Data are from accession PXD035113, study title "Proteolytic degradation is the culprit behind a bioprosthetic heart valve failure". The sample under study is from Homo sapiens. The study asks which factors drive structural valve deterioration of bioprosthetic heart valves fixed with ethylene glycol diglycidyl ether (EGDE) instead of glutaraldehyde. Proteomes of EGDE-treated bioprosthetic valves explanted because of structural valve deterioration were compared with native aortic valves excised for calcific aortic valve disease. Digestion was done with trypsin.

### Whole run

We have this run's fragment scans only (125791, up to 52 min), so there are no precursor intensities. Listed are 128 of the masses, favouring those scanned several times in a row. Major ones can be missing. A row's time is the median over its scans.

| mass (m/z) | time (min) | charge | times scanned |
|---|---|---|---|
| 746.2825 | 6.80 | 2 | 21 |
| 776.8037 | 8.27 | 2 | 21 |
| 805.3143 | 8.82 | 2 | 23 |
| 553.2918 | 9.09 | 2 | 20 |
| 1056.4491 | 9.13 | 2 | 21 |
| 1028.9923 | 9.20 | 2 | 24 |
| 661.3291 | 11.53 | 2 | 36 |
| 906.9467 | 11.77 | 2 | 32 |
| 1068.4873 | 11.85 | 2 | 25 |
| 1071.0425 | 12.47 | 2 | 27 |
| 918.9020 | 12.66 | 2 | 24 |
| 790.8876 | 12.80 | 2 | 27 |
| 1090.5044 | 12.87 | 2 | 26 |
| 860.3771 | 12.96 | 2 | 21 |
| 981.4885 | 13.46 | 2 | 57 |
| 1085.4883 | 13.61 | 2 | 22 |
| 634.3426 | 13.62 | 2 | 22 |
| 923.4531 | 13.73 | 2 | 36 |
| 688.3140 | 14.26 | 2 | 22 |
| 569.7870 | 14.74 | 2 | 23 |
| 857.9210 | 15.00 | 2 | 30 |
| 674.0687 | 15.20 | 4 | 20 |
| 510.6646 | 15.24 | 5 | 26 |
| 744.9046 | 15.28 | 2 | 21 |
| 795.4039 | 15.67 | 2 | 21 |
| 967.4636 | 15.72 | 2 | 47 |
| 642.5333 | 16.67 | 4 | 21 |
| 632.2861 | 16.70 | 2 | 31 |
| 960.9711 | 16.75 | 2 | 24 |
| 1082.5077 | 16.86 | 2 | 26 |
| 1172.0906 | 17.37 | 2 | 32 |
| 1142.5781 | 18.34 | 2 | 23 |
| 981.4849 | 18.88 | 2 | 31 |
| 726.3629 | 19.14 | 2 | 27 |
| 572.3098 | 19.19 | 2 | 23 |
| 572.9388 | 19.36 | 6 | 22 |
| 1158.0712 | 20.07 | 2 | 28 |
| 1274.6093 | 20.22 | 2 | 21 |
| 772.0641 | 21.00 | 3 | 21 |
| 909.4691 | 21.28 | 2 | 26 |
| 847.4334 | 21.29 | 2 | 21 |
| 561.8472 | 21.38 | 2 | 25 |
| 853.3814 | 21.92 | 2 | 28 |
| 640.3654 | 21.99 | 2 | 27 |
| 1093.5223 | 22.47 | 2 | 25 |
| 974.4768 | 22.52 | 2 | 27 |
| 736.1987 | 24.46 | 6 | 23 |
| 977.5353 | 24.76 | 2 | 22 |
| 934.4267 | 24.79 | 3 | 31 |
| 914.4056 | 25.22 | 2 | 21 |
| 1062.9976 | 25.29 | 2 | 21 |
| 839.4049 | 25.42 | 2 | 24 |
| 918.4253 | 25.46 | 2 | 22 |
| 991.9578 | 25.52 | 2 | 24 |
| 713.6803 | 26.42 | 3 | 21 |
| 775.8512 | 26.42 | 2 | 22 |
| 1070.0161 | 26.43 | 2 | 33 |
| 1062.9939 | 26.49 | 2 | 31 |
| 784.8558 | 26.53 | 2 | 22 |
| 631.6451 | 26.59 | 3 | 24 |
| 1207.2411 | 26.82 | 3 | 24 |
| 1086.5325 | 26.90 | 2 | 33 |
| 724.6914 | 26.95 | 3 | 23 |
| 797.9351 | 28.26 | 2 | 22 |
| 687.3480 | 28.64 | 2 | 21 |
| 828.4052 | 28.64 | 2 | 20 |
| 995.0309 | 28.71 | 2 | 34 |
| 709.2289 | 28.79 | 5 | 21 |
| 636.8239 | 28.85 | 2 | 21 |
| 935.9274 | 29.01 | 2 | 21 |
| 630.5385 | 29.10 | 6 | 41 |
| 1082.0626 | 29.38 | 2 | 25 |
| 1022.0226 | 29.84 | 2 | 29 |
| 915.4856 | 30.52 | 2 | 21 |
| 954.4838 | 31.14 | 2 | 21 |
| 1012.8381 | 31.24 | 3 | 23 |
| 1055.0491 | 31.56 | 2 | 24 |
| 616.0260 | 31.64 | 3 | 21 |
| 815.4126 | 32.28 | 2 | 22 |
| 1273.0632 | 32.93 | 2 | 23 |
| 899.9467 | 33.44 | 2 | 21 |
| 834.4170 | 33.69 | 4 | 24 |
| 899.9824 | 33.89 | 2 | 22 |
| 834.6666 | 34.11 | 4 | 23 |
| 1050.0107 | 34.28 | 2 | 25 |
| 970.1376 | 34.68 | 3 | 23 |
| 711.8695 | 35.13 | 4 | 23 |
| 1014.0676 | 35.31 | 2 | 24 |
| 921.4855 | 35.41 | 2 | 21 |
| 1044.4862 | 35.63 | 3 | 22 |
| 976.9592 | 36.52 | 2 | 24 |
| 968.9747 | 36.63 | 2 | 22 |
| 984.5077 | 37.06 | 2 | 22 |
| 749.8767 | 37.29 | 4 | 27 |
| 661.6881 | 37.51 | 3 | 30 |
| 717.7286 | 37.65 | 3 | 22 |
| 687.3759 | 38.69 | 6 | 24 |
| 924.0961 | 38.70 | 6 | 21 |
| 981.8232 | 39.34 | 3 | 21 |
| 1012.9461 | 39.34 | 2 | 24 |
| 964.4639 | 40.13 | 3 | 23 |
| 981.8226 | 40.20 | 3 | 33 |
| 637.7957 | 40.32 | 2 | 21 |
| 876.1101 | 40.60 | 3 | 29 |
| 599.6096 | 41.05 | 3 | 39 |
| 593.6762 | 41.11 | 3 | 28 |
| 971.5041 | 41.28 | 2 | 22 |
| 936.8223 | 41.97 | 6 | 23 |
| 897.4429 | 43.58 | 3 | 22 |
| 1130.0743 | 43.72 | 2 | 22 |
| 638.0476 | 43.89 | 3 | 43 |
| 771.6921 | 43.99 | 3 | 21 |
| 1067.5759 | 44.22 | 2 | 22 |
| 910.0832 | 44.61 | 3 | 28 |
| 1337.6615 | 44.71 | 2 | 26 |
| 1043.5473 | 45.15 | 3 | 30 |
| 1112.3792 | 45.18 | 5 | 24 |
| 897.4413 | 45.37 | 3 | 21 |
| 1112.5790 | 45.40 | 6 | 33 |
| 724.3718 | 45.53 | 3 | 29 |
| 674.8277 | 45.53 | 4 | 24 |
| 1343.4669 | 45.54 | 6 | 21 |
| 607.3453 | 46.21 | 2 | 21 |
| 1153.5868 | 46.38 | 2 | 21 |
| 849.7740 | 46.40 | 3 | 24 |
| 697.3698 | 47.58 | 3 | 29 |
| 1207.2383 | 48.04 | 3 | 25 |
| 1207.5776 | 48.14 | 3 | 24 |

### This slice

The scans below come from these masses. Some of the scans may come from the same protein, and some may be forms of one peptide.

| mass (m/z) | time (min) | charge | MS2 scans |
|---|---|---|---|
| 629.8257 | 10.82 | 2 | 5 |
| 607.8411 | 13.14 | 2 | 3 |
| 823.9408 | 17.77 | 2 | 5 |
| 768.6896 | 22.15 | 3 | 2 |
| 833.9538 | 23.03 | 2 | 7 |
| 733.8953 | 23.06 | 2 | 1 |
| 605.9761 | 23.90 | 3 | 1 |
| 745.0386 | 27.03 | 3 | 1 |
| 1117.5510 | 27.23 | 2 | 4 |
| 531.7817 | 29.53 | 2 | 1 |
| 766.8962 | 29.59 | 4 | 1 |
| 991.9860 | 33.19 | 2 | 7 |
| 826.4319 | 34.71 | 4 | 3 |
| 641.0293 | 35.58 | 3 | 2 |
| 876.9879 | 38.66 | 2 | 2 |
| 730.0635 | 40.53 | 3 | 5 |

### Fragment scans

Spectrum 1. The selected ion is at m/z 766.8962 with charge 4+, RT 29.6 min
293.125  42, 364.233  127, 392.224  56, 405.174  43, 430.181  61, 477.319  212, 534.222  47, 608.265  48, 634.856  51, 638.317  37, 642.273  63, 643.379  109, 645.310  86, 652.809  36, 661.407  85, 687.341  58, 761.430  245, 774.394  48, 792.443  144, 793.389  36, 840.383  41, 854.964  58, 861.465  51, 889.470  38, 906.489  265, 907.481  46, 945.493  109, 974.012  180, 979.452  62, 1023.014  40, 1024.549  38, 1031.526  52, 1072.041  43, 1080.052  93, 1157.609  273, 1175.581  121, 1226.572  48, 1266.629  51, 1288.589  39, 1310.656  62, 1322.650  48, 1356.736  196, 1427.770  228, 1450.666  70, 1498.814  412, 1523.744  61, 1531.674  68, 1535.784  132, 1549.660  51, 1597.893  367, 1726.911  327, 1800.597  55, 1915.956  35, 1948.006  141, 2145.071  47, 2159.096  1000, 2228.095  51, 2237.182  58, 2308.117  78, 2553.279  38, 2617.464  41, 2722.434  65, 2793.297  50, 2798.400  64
Peptide matches: {"IHILPSMNPDGYEVAAAQGPNKPGYLVGR": "confident, 99%"}
Protein: Carboxypeptidase N catalytic chain (CPN1, P15169)
Ion assignments: 364.233: b3, 477.319: b4, 661.407: b6, 761.430: y7, 792.443: b7, 854.964: y17-18(2+), 889.470: b8-17, 906.489: b8, 945.493: y18(2+), 974.012: y19(2+), 1023.014: y20-17(2+), 1031.526: b20(2+), 1080.052: y21(2+), 1175.581: b11, 1356.736: y13, 1427.770: y14, 1450.666: b13-17, 1498.814: y15, 1597.893: y16, 1726.911: y17, 2159.096: y21

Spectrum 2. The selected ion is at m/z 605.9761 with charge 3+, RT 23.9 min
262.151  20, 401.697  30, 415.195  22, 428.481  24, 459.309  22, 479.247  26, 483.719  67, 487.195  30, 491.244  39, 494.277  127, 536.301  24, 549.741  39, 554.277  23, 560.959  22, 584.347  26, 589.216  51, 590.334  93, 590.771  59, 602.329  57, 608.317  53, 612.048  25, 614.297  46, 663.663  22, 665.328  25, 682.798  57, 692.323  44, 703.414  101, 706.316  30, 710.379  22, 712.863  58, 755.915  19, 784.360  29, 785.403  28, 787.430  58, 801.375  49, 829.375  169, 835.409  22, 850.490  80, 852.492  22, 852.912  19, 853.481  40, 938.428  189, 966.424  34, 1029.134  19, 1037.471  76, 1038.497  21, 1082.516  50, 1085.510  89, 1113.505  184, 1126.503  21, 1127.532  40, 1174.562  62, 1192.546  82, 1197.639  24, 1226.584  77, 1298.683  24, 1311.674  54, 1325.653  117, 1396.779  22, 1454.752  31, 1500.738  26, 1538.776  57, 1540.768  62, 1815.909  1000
Peptide matches: {"[+57.0215]-YREWHHFLVVNMK": "possible, 60%", "YRE[+57.0215]WHHFLVVNMK": "unlikely, 10%", "anything else": "unlikely, 30%"}
Protein: Phosphatidylethanolamine-binding protein 1 (PEBP1, P30086), if the peptide is right
Ion assignments for the leading candidate: 415.195: b5(2+), 483.719: b6(2+), 494.277: y8(2+), 590.334: y5, 692.323: b4, 703.414: y6, 712.863: b10(2+), 801.375: a5, 829.375: b5, 835.409: b12(2+), 850.490: y7, 966.424: b6, 1085.510: a7, 1113.505: b7, 1226.584: b8, 1325.653: b9, 1538.776: b11, 1815.909: precursor

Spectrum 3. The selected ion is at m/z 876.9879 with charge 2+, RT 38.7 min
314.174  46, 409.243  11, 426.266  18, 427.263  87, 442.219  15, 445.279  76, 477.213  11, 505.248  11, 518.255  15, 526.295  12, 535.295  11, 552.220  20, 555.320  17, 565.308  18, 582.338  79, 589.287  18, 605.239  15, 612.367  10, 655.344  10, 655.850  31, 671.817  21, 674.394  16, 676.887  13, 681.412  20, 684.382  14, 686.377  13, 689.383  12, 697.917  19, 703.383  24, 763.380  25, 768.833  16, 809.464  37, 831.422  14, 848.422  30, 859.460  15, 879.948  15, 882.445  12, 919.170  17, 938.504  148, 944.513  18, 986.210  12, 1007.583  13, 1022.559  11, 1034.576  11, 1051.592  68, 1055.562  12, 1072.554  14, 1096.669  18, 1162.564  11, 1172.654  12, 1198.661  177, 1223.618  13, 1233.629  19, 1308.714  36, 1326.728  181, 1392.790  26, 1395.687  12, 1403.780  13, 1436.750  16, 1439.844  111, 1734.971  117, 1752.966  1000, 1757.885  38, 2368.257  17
Peptide matches: {"EALIQFLEQVHQGIK": "confident, 99%"}
Protein: Carboxypeptidase N catalytic chain (CPN1, P15169)
Ion assignments: 314.174: b3, 409.243: b4-18, 427.263: b4, 445.279: y4, 526.295: y9(2+), 555.320: b5, 565.308: y5-17, 582.338: y5, 655.344: y11-17(2+), 681.412: y6, 684.382: b6-18, 809.464: y7, 938.504: y8, 944.513: b8, 1034.576: y9-17, 1051.592: y9, 1072.554: b9, 1198.661: y10, 1308.714: b11, 1326.728: y11, 1436.750: b12, 1752.966: precursor

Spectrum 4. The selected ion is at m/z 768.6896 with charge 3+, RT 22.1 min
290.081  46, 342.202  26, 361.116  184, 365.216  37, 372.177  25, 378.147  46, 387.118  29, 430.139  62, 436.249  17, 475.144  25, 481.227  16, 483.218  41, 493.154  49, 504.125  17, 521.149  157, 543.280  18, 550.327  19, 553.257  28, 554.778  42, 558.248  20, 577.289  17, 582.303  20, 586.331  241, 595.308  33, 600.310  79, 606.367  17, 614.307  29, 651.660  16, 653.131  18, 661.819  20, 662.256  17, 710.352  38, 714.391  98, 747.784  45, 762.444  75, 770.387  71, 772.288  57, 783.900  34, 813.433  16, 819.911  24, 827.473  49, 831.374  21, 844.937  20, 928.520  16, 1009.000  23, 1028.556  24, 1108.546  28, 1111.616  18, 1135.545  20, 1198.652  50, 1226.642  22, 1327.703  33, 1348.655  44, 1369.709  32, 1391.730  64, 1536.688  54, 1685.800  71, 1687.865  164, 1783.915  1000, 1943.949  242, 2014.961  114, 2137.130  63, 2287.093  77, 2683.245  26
Peptide matches: {"C[+57.0215]EAC[+57.0215]PPGYSGPTHQGVGLAFAK": "probable, 90%"}
Protein: Cartilage oligomeric matrix protein (COMP, P49747)
Ion assignments: 290.081: b2, 361.116: b3, 365.216: y3, 436.249: y4, 493.154: a4, 521.149: b4, 606.367: y6, 762.444: y8, 772.288: b7, 1369.709: y14, 1783.915: y18, 1943.949: y19, 2014.961: y20

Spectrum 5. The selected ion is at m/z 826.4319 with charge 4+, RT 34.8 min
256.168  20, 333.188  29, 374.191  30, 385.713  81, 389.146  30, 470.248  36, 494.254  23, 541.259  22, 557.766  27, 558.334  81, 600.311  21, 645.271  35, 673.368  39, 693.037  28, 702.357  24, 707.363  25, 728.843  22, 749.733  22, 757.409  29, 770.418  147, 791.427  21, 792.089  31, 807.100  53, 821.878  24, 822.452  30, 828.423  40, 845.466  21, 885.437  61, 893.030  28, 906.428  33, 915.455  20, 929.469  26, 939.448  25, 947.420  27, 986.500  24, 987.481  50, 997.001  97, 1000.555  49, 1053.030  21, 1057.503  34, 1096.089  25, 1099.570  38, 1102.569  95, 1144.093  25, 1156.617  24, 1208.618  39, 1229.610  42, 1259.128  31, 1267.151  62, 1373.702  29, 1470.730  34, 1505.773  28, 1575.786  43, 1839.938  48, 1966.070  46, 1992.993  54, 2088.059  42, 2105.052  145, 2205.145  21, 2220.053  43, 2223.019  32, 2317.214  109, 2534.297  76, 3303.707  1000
Peptide matches: {"NRPTSISWDGLDSGKLYTLVLTDPDAPSRK": "probable, 90%"}
Protein: Phosphatidylethanolamine-binding protein 1 (PEBP1, P30086)
Ion assignments: 385.713: y7(2+), 389.146: internal SWD, 557.766: b10(2+), 558.334: y5, 673.368: y6, 702.357: b19(3+), 770.418: y7, 885.437: y8, 986.500: y9, 987.481: b18-18(2+), 1053.030: b19(2+), 1057.503: b9, 1099.570: y10, 1102.569: b20(2+), 1267.151: b23(2+), 2088.059: b19-17, 2105.052: b19, 2317.214: b21

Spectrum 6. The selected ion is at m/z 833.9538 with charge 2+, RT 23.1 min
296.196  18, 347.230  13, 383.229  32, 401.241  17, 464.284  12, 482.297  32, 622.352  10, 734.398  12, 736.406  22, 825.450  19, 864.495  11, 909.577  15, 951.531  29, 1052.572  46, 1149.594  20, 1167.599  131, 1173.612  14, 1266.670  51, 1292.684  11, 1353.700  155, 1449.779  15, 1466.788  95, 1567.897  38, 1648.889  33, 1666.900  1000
Peptide matches: {"VTISVDTSKNQFSLK": "confident, 99%"}
Protein: Immunoglobulin heavy variable 4-34 (IGHV4-34, P06331) (or a close relative)
Ion assignments: 296.196: b3-18, 347.230: y3, 383.229: b4-18, 401.241: b4, 482.297: b5-18, 622.352: y5, 736.406: y6, 825.450: precursor-17(2+), 864.495: y7, 951.531: y8, 1052.572: y9, 1149.594: y10-18, 1167.599: y10, 1173.612: b11, 1266.670: y11, 1353.700: y12, 1449.779: y13-17, 1466.788: y13, 1666.900: precursor

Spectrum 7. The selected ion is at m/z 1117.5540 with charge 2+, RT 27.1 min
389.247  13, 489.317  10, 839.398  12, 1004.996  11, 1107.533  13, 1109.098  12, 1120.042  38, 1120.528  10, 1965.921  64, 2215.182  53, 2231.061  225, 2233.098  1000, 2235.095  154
Peptide matches: {"VAYSLNGHEFDFIHDVNKK via the M+1 peak": "unlikely, 30%", "VAYSLN[+0.9840]GHEFDFIHDVNKK": "unlikely, 10%", "anything else": "possible, 60%"}
Protein: Lactadherin (MFGE8, Q08431), if the peptide is right
Ion assignments for the leading candidate: 389.247: y3, 2233.098: precursor

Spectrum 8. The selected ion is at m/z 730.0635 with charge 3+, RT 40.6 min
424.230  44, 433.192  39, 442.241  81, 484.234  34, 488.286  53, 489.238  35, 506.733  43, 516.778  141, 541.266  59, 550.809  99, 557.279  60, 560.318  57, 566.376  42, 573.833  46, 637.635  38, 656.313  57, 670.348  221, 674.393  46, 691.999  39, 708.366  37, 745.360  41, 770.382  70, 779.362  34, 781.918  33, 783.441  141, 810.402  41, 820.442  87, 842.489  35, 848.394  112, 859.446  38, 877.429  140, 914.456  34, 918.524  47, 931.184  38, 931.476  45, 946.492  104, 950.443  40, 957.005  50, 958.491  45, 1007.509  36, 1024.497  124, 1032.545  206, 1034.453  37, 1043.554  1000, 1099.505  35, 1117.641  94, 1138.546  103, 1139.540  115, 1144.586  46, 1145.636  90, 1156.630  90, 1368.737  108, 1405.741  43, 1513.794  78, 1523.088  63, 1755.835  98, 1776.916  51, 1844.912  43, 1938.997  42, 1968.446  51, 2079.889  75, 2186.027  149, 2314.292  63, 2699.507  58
Peptide matches: {"FKLGLDFPNLPYLIDGTHK": "confident, 99%"}
Protein: Glutathione S-transferase Mu 2 (GSTM2, P28161)
Ion assignments: 424.230: y4-18, 442.241: y4, 516.778: b9(2+), 670.348: y6, 674.393: b6, 783.441: y7, 918.524: b8, 946.492: y8, 957.005: y17(2+), 1032.545: b9, 1043.554: y9, 1117.641: a10, 1145.636: b10, 1156.630: y10, 1405.741: b12

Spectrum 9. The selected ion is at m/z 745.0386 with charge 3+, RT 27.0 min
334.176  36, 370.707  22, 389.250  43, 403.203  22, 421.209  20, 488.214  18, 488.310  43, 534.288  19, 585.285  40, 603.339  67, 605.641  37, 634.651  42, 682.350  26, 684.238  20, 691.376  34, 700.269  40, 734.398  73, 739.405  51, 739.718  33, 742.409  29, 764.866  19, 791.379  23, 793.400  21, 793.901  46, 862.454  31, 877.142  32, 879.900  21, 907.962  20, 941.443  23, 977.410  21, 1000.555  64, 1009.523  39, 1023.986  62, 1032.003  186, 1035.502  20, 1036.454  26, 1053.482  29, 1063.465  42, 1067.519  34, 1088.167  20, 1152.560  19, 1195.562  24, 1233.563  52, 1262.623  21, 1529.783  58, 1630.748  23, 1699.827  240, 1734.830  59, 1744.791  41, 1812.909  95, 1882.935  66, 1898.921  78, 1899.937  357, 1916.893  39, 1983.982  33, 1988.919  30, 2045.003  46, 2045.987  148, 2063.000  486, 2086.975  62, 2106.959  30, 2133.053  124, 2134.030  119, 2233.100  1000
Peptide matches: {"VAYSLNGHEFDFIHDVNKK": "confident, 99%"}
Protein: Lactadherin (MFGE8, Q08431)
Ion assignments: 334.176: b3, 370.707: y6(2+), 389.250: y3, 403.203: b4-18, 421.209: b4, 488.310: y4, 534.288: b5, 603.339: y5, 764.866: y12(2+), 793.400: y13(2+), 1000.555: y8, 1032.003: y17(2+), 1035.502: b18-17(2+), 1067.519: y18(2+), 1233.563: b11, 1630.748: b14, 1699.827: y14, 1812.909: y15, 1882.935: y16-17, 1899.937: y16, 2045.003: y17-18, 2045.987: y17-17, 2063.000: y17, 2086.975: b18, 2134.030: y18, 2233.100: precursor

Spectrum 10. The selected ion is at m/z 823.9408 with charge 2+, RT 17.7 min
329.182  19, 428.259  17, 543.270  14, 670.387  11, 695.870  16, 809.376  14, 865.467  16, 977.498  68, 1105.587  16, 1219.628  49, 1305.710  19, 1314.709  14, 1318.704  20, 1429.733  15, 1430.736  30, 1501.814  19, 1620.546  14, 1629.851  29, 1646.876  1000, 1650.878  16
Peptide matches: {"TGVAVNKPAEFTVDAK": "probable, 90%"}
Protein: Filamin-A (FLNA, P21333)
Ion assignments: 329.182: b4, 670.387: b7, 977.498: y9, 1105.587: y10, 1219.628: y11, 1314.709: b13, 1318.704: y12, 1429.733: b14, 1646.876: precursor

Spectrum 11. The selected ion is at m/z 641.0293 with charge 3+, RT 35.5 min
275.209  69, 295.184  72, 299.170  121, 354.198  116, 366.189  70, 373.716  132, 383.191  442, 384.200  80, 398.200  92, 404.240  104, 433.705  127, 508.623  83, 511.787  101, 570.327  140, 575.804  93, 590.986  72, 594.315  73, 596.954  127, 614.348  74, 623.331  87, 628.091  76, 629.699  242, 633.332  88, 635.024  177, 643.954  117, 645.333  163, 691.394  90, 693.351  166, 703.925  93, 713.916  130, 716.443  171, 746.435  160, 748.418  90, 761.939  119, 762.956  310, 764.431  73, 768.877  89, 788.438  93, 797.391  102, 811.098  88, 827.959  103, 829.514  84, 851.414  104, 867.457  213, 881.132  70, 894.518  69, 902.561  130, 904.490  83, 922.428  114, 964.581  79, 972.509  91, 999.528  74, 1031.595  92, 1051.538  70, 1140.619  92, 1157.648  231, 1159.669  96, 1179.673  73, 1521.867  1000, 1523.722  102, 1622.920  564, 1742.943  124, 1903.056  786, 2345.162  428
Peptide matches: {"QAVTPPGLQEAINDLVKK": "probable, 90%"}
Protein: Phosphoacetylglucosamine mutase (PGM3, O95394)
Ion assignments: 275.209: y2, 299.170: b3, 383.191: b4-17, 570.327: y10-18(2+), 594.315: b6, 633.332: b7-18, 635.024: precursor-18(3+), 716.443: y6, 764.431: b8, 829.514: y7, 1140.619: y10-17, 1157.648: y10, 1521.867: y14, 1622.920: y15

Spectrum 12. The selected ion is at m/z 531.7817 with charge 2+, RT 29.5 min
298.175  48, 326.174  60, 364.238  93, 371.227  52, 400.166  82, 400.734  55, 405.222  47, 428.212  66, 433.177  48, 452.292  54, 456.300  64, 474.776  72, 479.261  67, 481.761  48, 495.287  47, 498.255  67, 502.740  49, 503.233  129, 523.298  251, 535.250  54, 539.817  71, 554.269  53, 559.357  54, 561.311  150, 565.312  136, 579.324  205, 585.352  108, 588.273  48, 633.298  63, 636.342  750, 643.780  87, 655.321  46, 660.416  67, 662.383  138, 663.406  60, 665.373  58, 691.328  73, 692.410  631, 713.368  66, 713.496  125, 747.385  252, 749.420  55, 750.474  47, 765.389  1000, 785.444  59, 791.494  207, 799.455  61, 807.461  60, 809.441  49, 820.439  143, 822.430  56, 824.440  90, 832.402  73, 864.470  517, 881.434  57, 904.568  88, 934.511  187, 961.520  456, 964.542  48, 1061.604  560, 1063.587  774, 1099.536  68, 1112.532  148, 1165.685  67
Peptide matches: {"TPVEAQYVR": "confident, 99%"}
Protein: Lactadherin (MFGE8, Q08431)
Ion assignments: 298.175: b3, 428.212: internal VEAQ, 498.255: b5, 565.312: y4, 636.342: y5, 747.385: y6-18, 765.389: y6, 864.470: y7, 961.520: y8

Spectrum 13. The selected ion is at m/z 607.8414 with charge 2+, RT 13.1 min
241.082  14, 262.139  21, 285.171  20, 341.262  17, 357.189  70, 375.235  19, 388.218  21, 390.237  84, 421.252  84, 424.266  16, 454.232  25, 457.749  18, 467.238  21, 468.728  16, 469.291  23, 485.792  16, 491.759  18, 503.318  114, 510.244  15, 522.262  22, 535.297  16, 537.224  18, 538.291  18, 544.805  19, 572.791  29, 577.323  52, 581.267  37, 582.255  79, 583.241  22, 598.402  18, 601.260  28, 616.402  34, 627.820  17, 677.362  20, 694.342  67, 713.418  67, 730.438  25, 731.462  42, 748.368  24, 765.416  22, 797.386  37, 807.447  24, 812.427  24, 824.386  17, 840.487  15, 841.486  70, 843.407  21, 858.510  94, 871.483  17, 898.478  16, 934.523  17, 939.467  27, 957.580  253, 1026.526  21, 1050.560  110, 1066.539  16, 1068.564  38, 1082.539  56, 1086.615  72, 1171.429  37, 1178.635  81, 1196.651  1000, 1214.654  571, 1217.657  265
Peptide matches: {"QEVQNLIKDK": "confident, 99%"}
Protein: Dihydropyrimidinase-related protein 3 (DPYSL3, Q14195)
Ion assignments: 241.082: b2-17, 262.139: y2, 390.237: y3, 503.318: y4, 535.297: y9-17(2+), 581.267: b5-18, 582.255: b5-17, 598.402: y5-18, 616.402: y5, 694.342: b6-18, 713.418: y6-17, 730.438: y6, 807.447: b7-18, 840.487: y7-18, 841.486: y7-17, 858.510: y7, 957.580: y8, 1050.560: b9-18, 1068.564: b9, 1086.615: y9

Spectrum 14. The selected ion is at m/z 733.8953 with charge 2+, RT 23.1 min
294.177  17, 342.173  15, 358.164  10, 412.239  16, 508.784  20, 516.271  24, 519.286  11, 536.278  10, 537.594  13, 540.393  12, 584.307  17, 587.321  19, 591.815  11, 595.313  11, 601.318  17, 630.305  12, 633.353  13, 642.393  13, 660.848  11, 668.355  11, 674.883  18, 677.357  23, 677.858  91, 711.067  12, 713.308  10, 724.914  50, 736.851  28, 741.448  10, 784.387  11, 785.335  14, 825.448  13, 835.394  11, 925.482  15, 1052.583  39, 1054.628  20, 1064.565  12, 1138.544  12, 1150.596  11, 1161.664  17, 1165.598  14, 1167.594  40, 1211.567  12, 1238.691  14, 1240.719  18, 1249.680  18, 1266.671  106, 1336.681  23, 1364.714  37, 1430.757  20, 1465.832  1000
Relative to scan 6, the neutral mass is about 200.12 Da lighter. Recurring here: scan 6's y9, y10 and y11.
Peptide matches: {"ISVDTSKNQFSLK": "confident, 99%"}
Protein: Immunoglobulin heavy variable 4-34 (IGHV4-34, P06331) (or a close relative)
Ion assignments: 516.271: b5, 584.307: y10(2+), 660.848: b12(2+), 668.355: y12-18(2+), 677.357: y12(2+), 1052.583: y9, 1150.596: y10-17, 1167.594: y10, 1266.671: y11, 1336.681: y12-17

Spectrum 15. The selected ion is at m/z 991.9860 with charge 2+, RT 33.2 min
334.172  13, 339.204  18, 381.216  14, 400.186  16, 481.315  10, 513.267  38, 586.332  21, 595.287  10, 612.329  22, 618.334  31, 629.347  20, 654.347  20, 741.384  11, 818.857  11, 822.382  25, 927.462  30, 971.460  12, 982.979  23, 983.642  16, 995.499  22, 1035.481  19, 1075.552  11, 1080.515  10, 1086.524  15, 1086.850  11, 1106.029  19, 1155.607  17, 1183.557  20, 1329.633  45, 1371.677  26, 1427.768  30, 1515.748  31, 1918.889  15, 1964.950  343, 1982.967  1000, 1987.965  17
Peptide matches: {"EPIQSVFFFSGDKYYR": "probable, 90%"}
Protein: Vitronectin (VTN, P04004)
Ion assignments: 629.347: y4, 654.347: b6, 822.382: y13(2+), 927.462: y15(2+), 982.979: precursor-18(2+), 1035.481: y8, 1329.633: y10, 1515.748: y12, 1982.967: precursor

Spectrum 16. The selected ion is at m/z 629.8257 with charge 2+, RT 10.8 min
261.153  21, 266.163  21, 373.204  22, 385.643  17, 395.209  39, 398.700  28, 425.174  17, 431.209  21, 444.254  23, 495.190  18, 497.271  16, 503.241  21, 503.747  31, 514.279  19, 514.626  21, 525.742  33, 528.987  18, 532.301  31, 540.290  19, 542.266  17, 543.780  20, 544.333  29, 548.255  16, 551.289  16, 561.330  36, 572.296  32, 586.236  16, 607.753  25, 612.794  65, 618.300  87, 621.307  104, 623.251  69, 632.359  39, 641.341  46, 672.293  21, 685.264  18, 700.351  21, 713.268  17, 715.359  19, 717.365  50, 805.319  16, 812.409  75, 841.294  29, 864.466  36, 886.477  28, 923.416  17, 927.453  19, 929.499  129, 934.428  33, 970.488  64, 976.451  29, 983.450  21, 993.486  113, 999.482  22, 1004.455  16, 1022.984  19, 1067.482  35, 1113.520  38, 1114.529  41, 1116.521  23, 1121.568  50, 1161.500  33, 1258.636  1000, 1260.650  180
Peptide matches: {"HKEFVGNWNK": "probable, 90%"}
Protein: Lactadherin (MFGE8, Q08431)
Ion assignments: 261.153: y2, 266.163: b2, 395.209: b3, 514.279: a4, 542.266: b4, 548.255: b9-17(2+), 618.300: y5, 621.307: precursor-17(2+), 641.341: b5, 700.351: y6-17, 717.365: y6, 812.409: b7, 976.451: y8-17, 993.486: y8, 1121.568: y9, 1258.636: precursor

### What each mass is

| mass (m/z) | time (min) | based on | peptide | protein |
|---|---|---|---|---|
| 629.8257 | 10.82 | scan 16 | HKEFVGNWNK | MFGE8 |
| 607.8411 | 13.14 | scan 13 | QEVQNLIKDK | DPYSL3 |
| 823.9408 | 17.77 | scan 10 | TGVAVNKPAEFTVDAK | FLNA |
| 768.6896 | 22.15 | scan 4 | C[+57.0215]EAC[+57.0215]PPGYSGPTHQGVGLAFAK | COMP |
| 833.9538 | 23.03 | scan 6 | VTISVDTSKNQFSLK | IGHV4-34 (or a close relative) |
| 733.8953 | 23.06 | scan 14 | ISVDTSKNQFSLK | IGHV4-34 (or a close relative) |
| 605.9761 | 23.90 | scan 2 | [+57.0215]-YREWHHFLVVNMK (uncertain) | PEBP1, if the peptide is right |
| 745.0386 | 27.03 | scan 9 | VAYSLNGHEFDFIHDVNKK | MFGE8 |
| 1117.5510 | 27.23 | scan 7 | VAYSLNGHEFDFIHDVNKK via the M+1 peak (only a guess) | MFGE8, if the peptide is right |
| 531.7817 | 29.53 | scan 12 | TPVEAQYVR | MFGE8 |
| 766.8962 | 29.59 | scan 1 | IHILPSMNPDGYEVAAAQGPNKPGYLVGR | CPN1 |
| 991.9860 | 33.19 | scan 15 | EPIQSVFFFSGDKYYR | VTN |
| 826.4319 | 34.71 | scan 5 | NRPTSISWDGLDSGKLYTLVLTDPDAPSRK | PEBP1 |
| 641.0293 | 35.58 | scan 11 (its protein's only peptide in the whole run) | QAVTPPGLQEAINDLVKK | PGM3 (rests on one peptide) |
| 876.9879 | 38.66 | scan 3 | EALIQFLEQVHQGIK | CPN1 |
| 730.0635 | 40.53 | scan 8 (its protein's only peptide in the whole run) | FKLGLDFPNLPYLIDGTHK | GSTM2 (rests on one peptide) |

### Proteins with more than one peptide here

- Scans 1 and 3: 2 peptides of Carboxypeptidase N catalytic chain (CPN1, P15169). These scans cover residues 123-151 and 329-343 of its 458 residues.
- Scans 6 and 14: 2 peptides of Immunoglobulin heavy variable 4-34 (IGHV4-34, P06331). These scans cover residues 93-107 of its 123 residues. Each could also come from a close relative.
- Scans 9, 12 and 16: 3 peptides of Lactadherin (MFGE8, Q08431). These scans cover residues 160-188 and 198-206 of its 387 residues. Scan 7 may belong here too.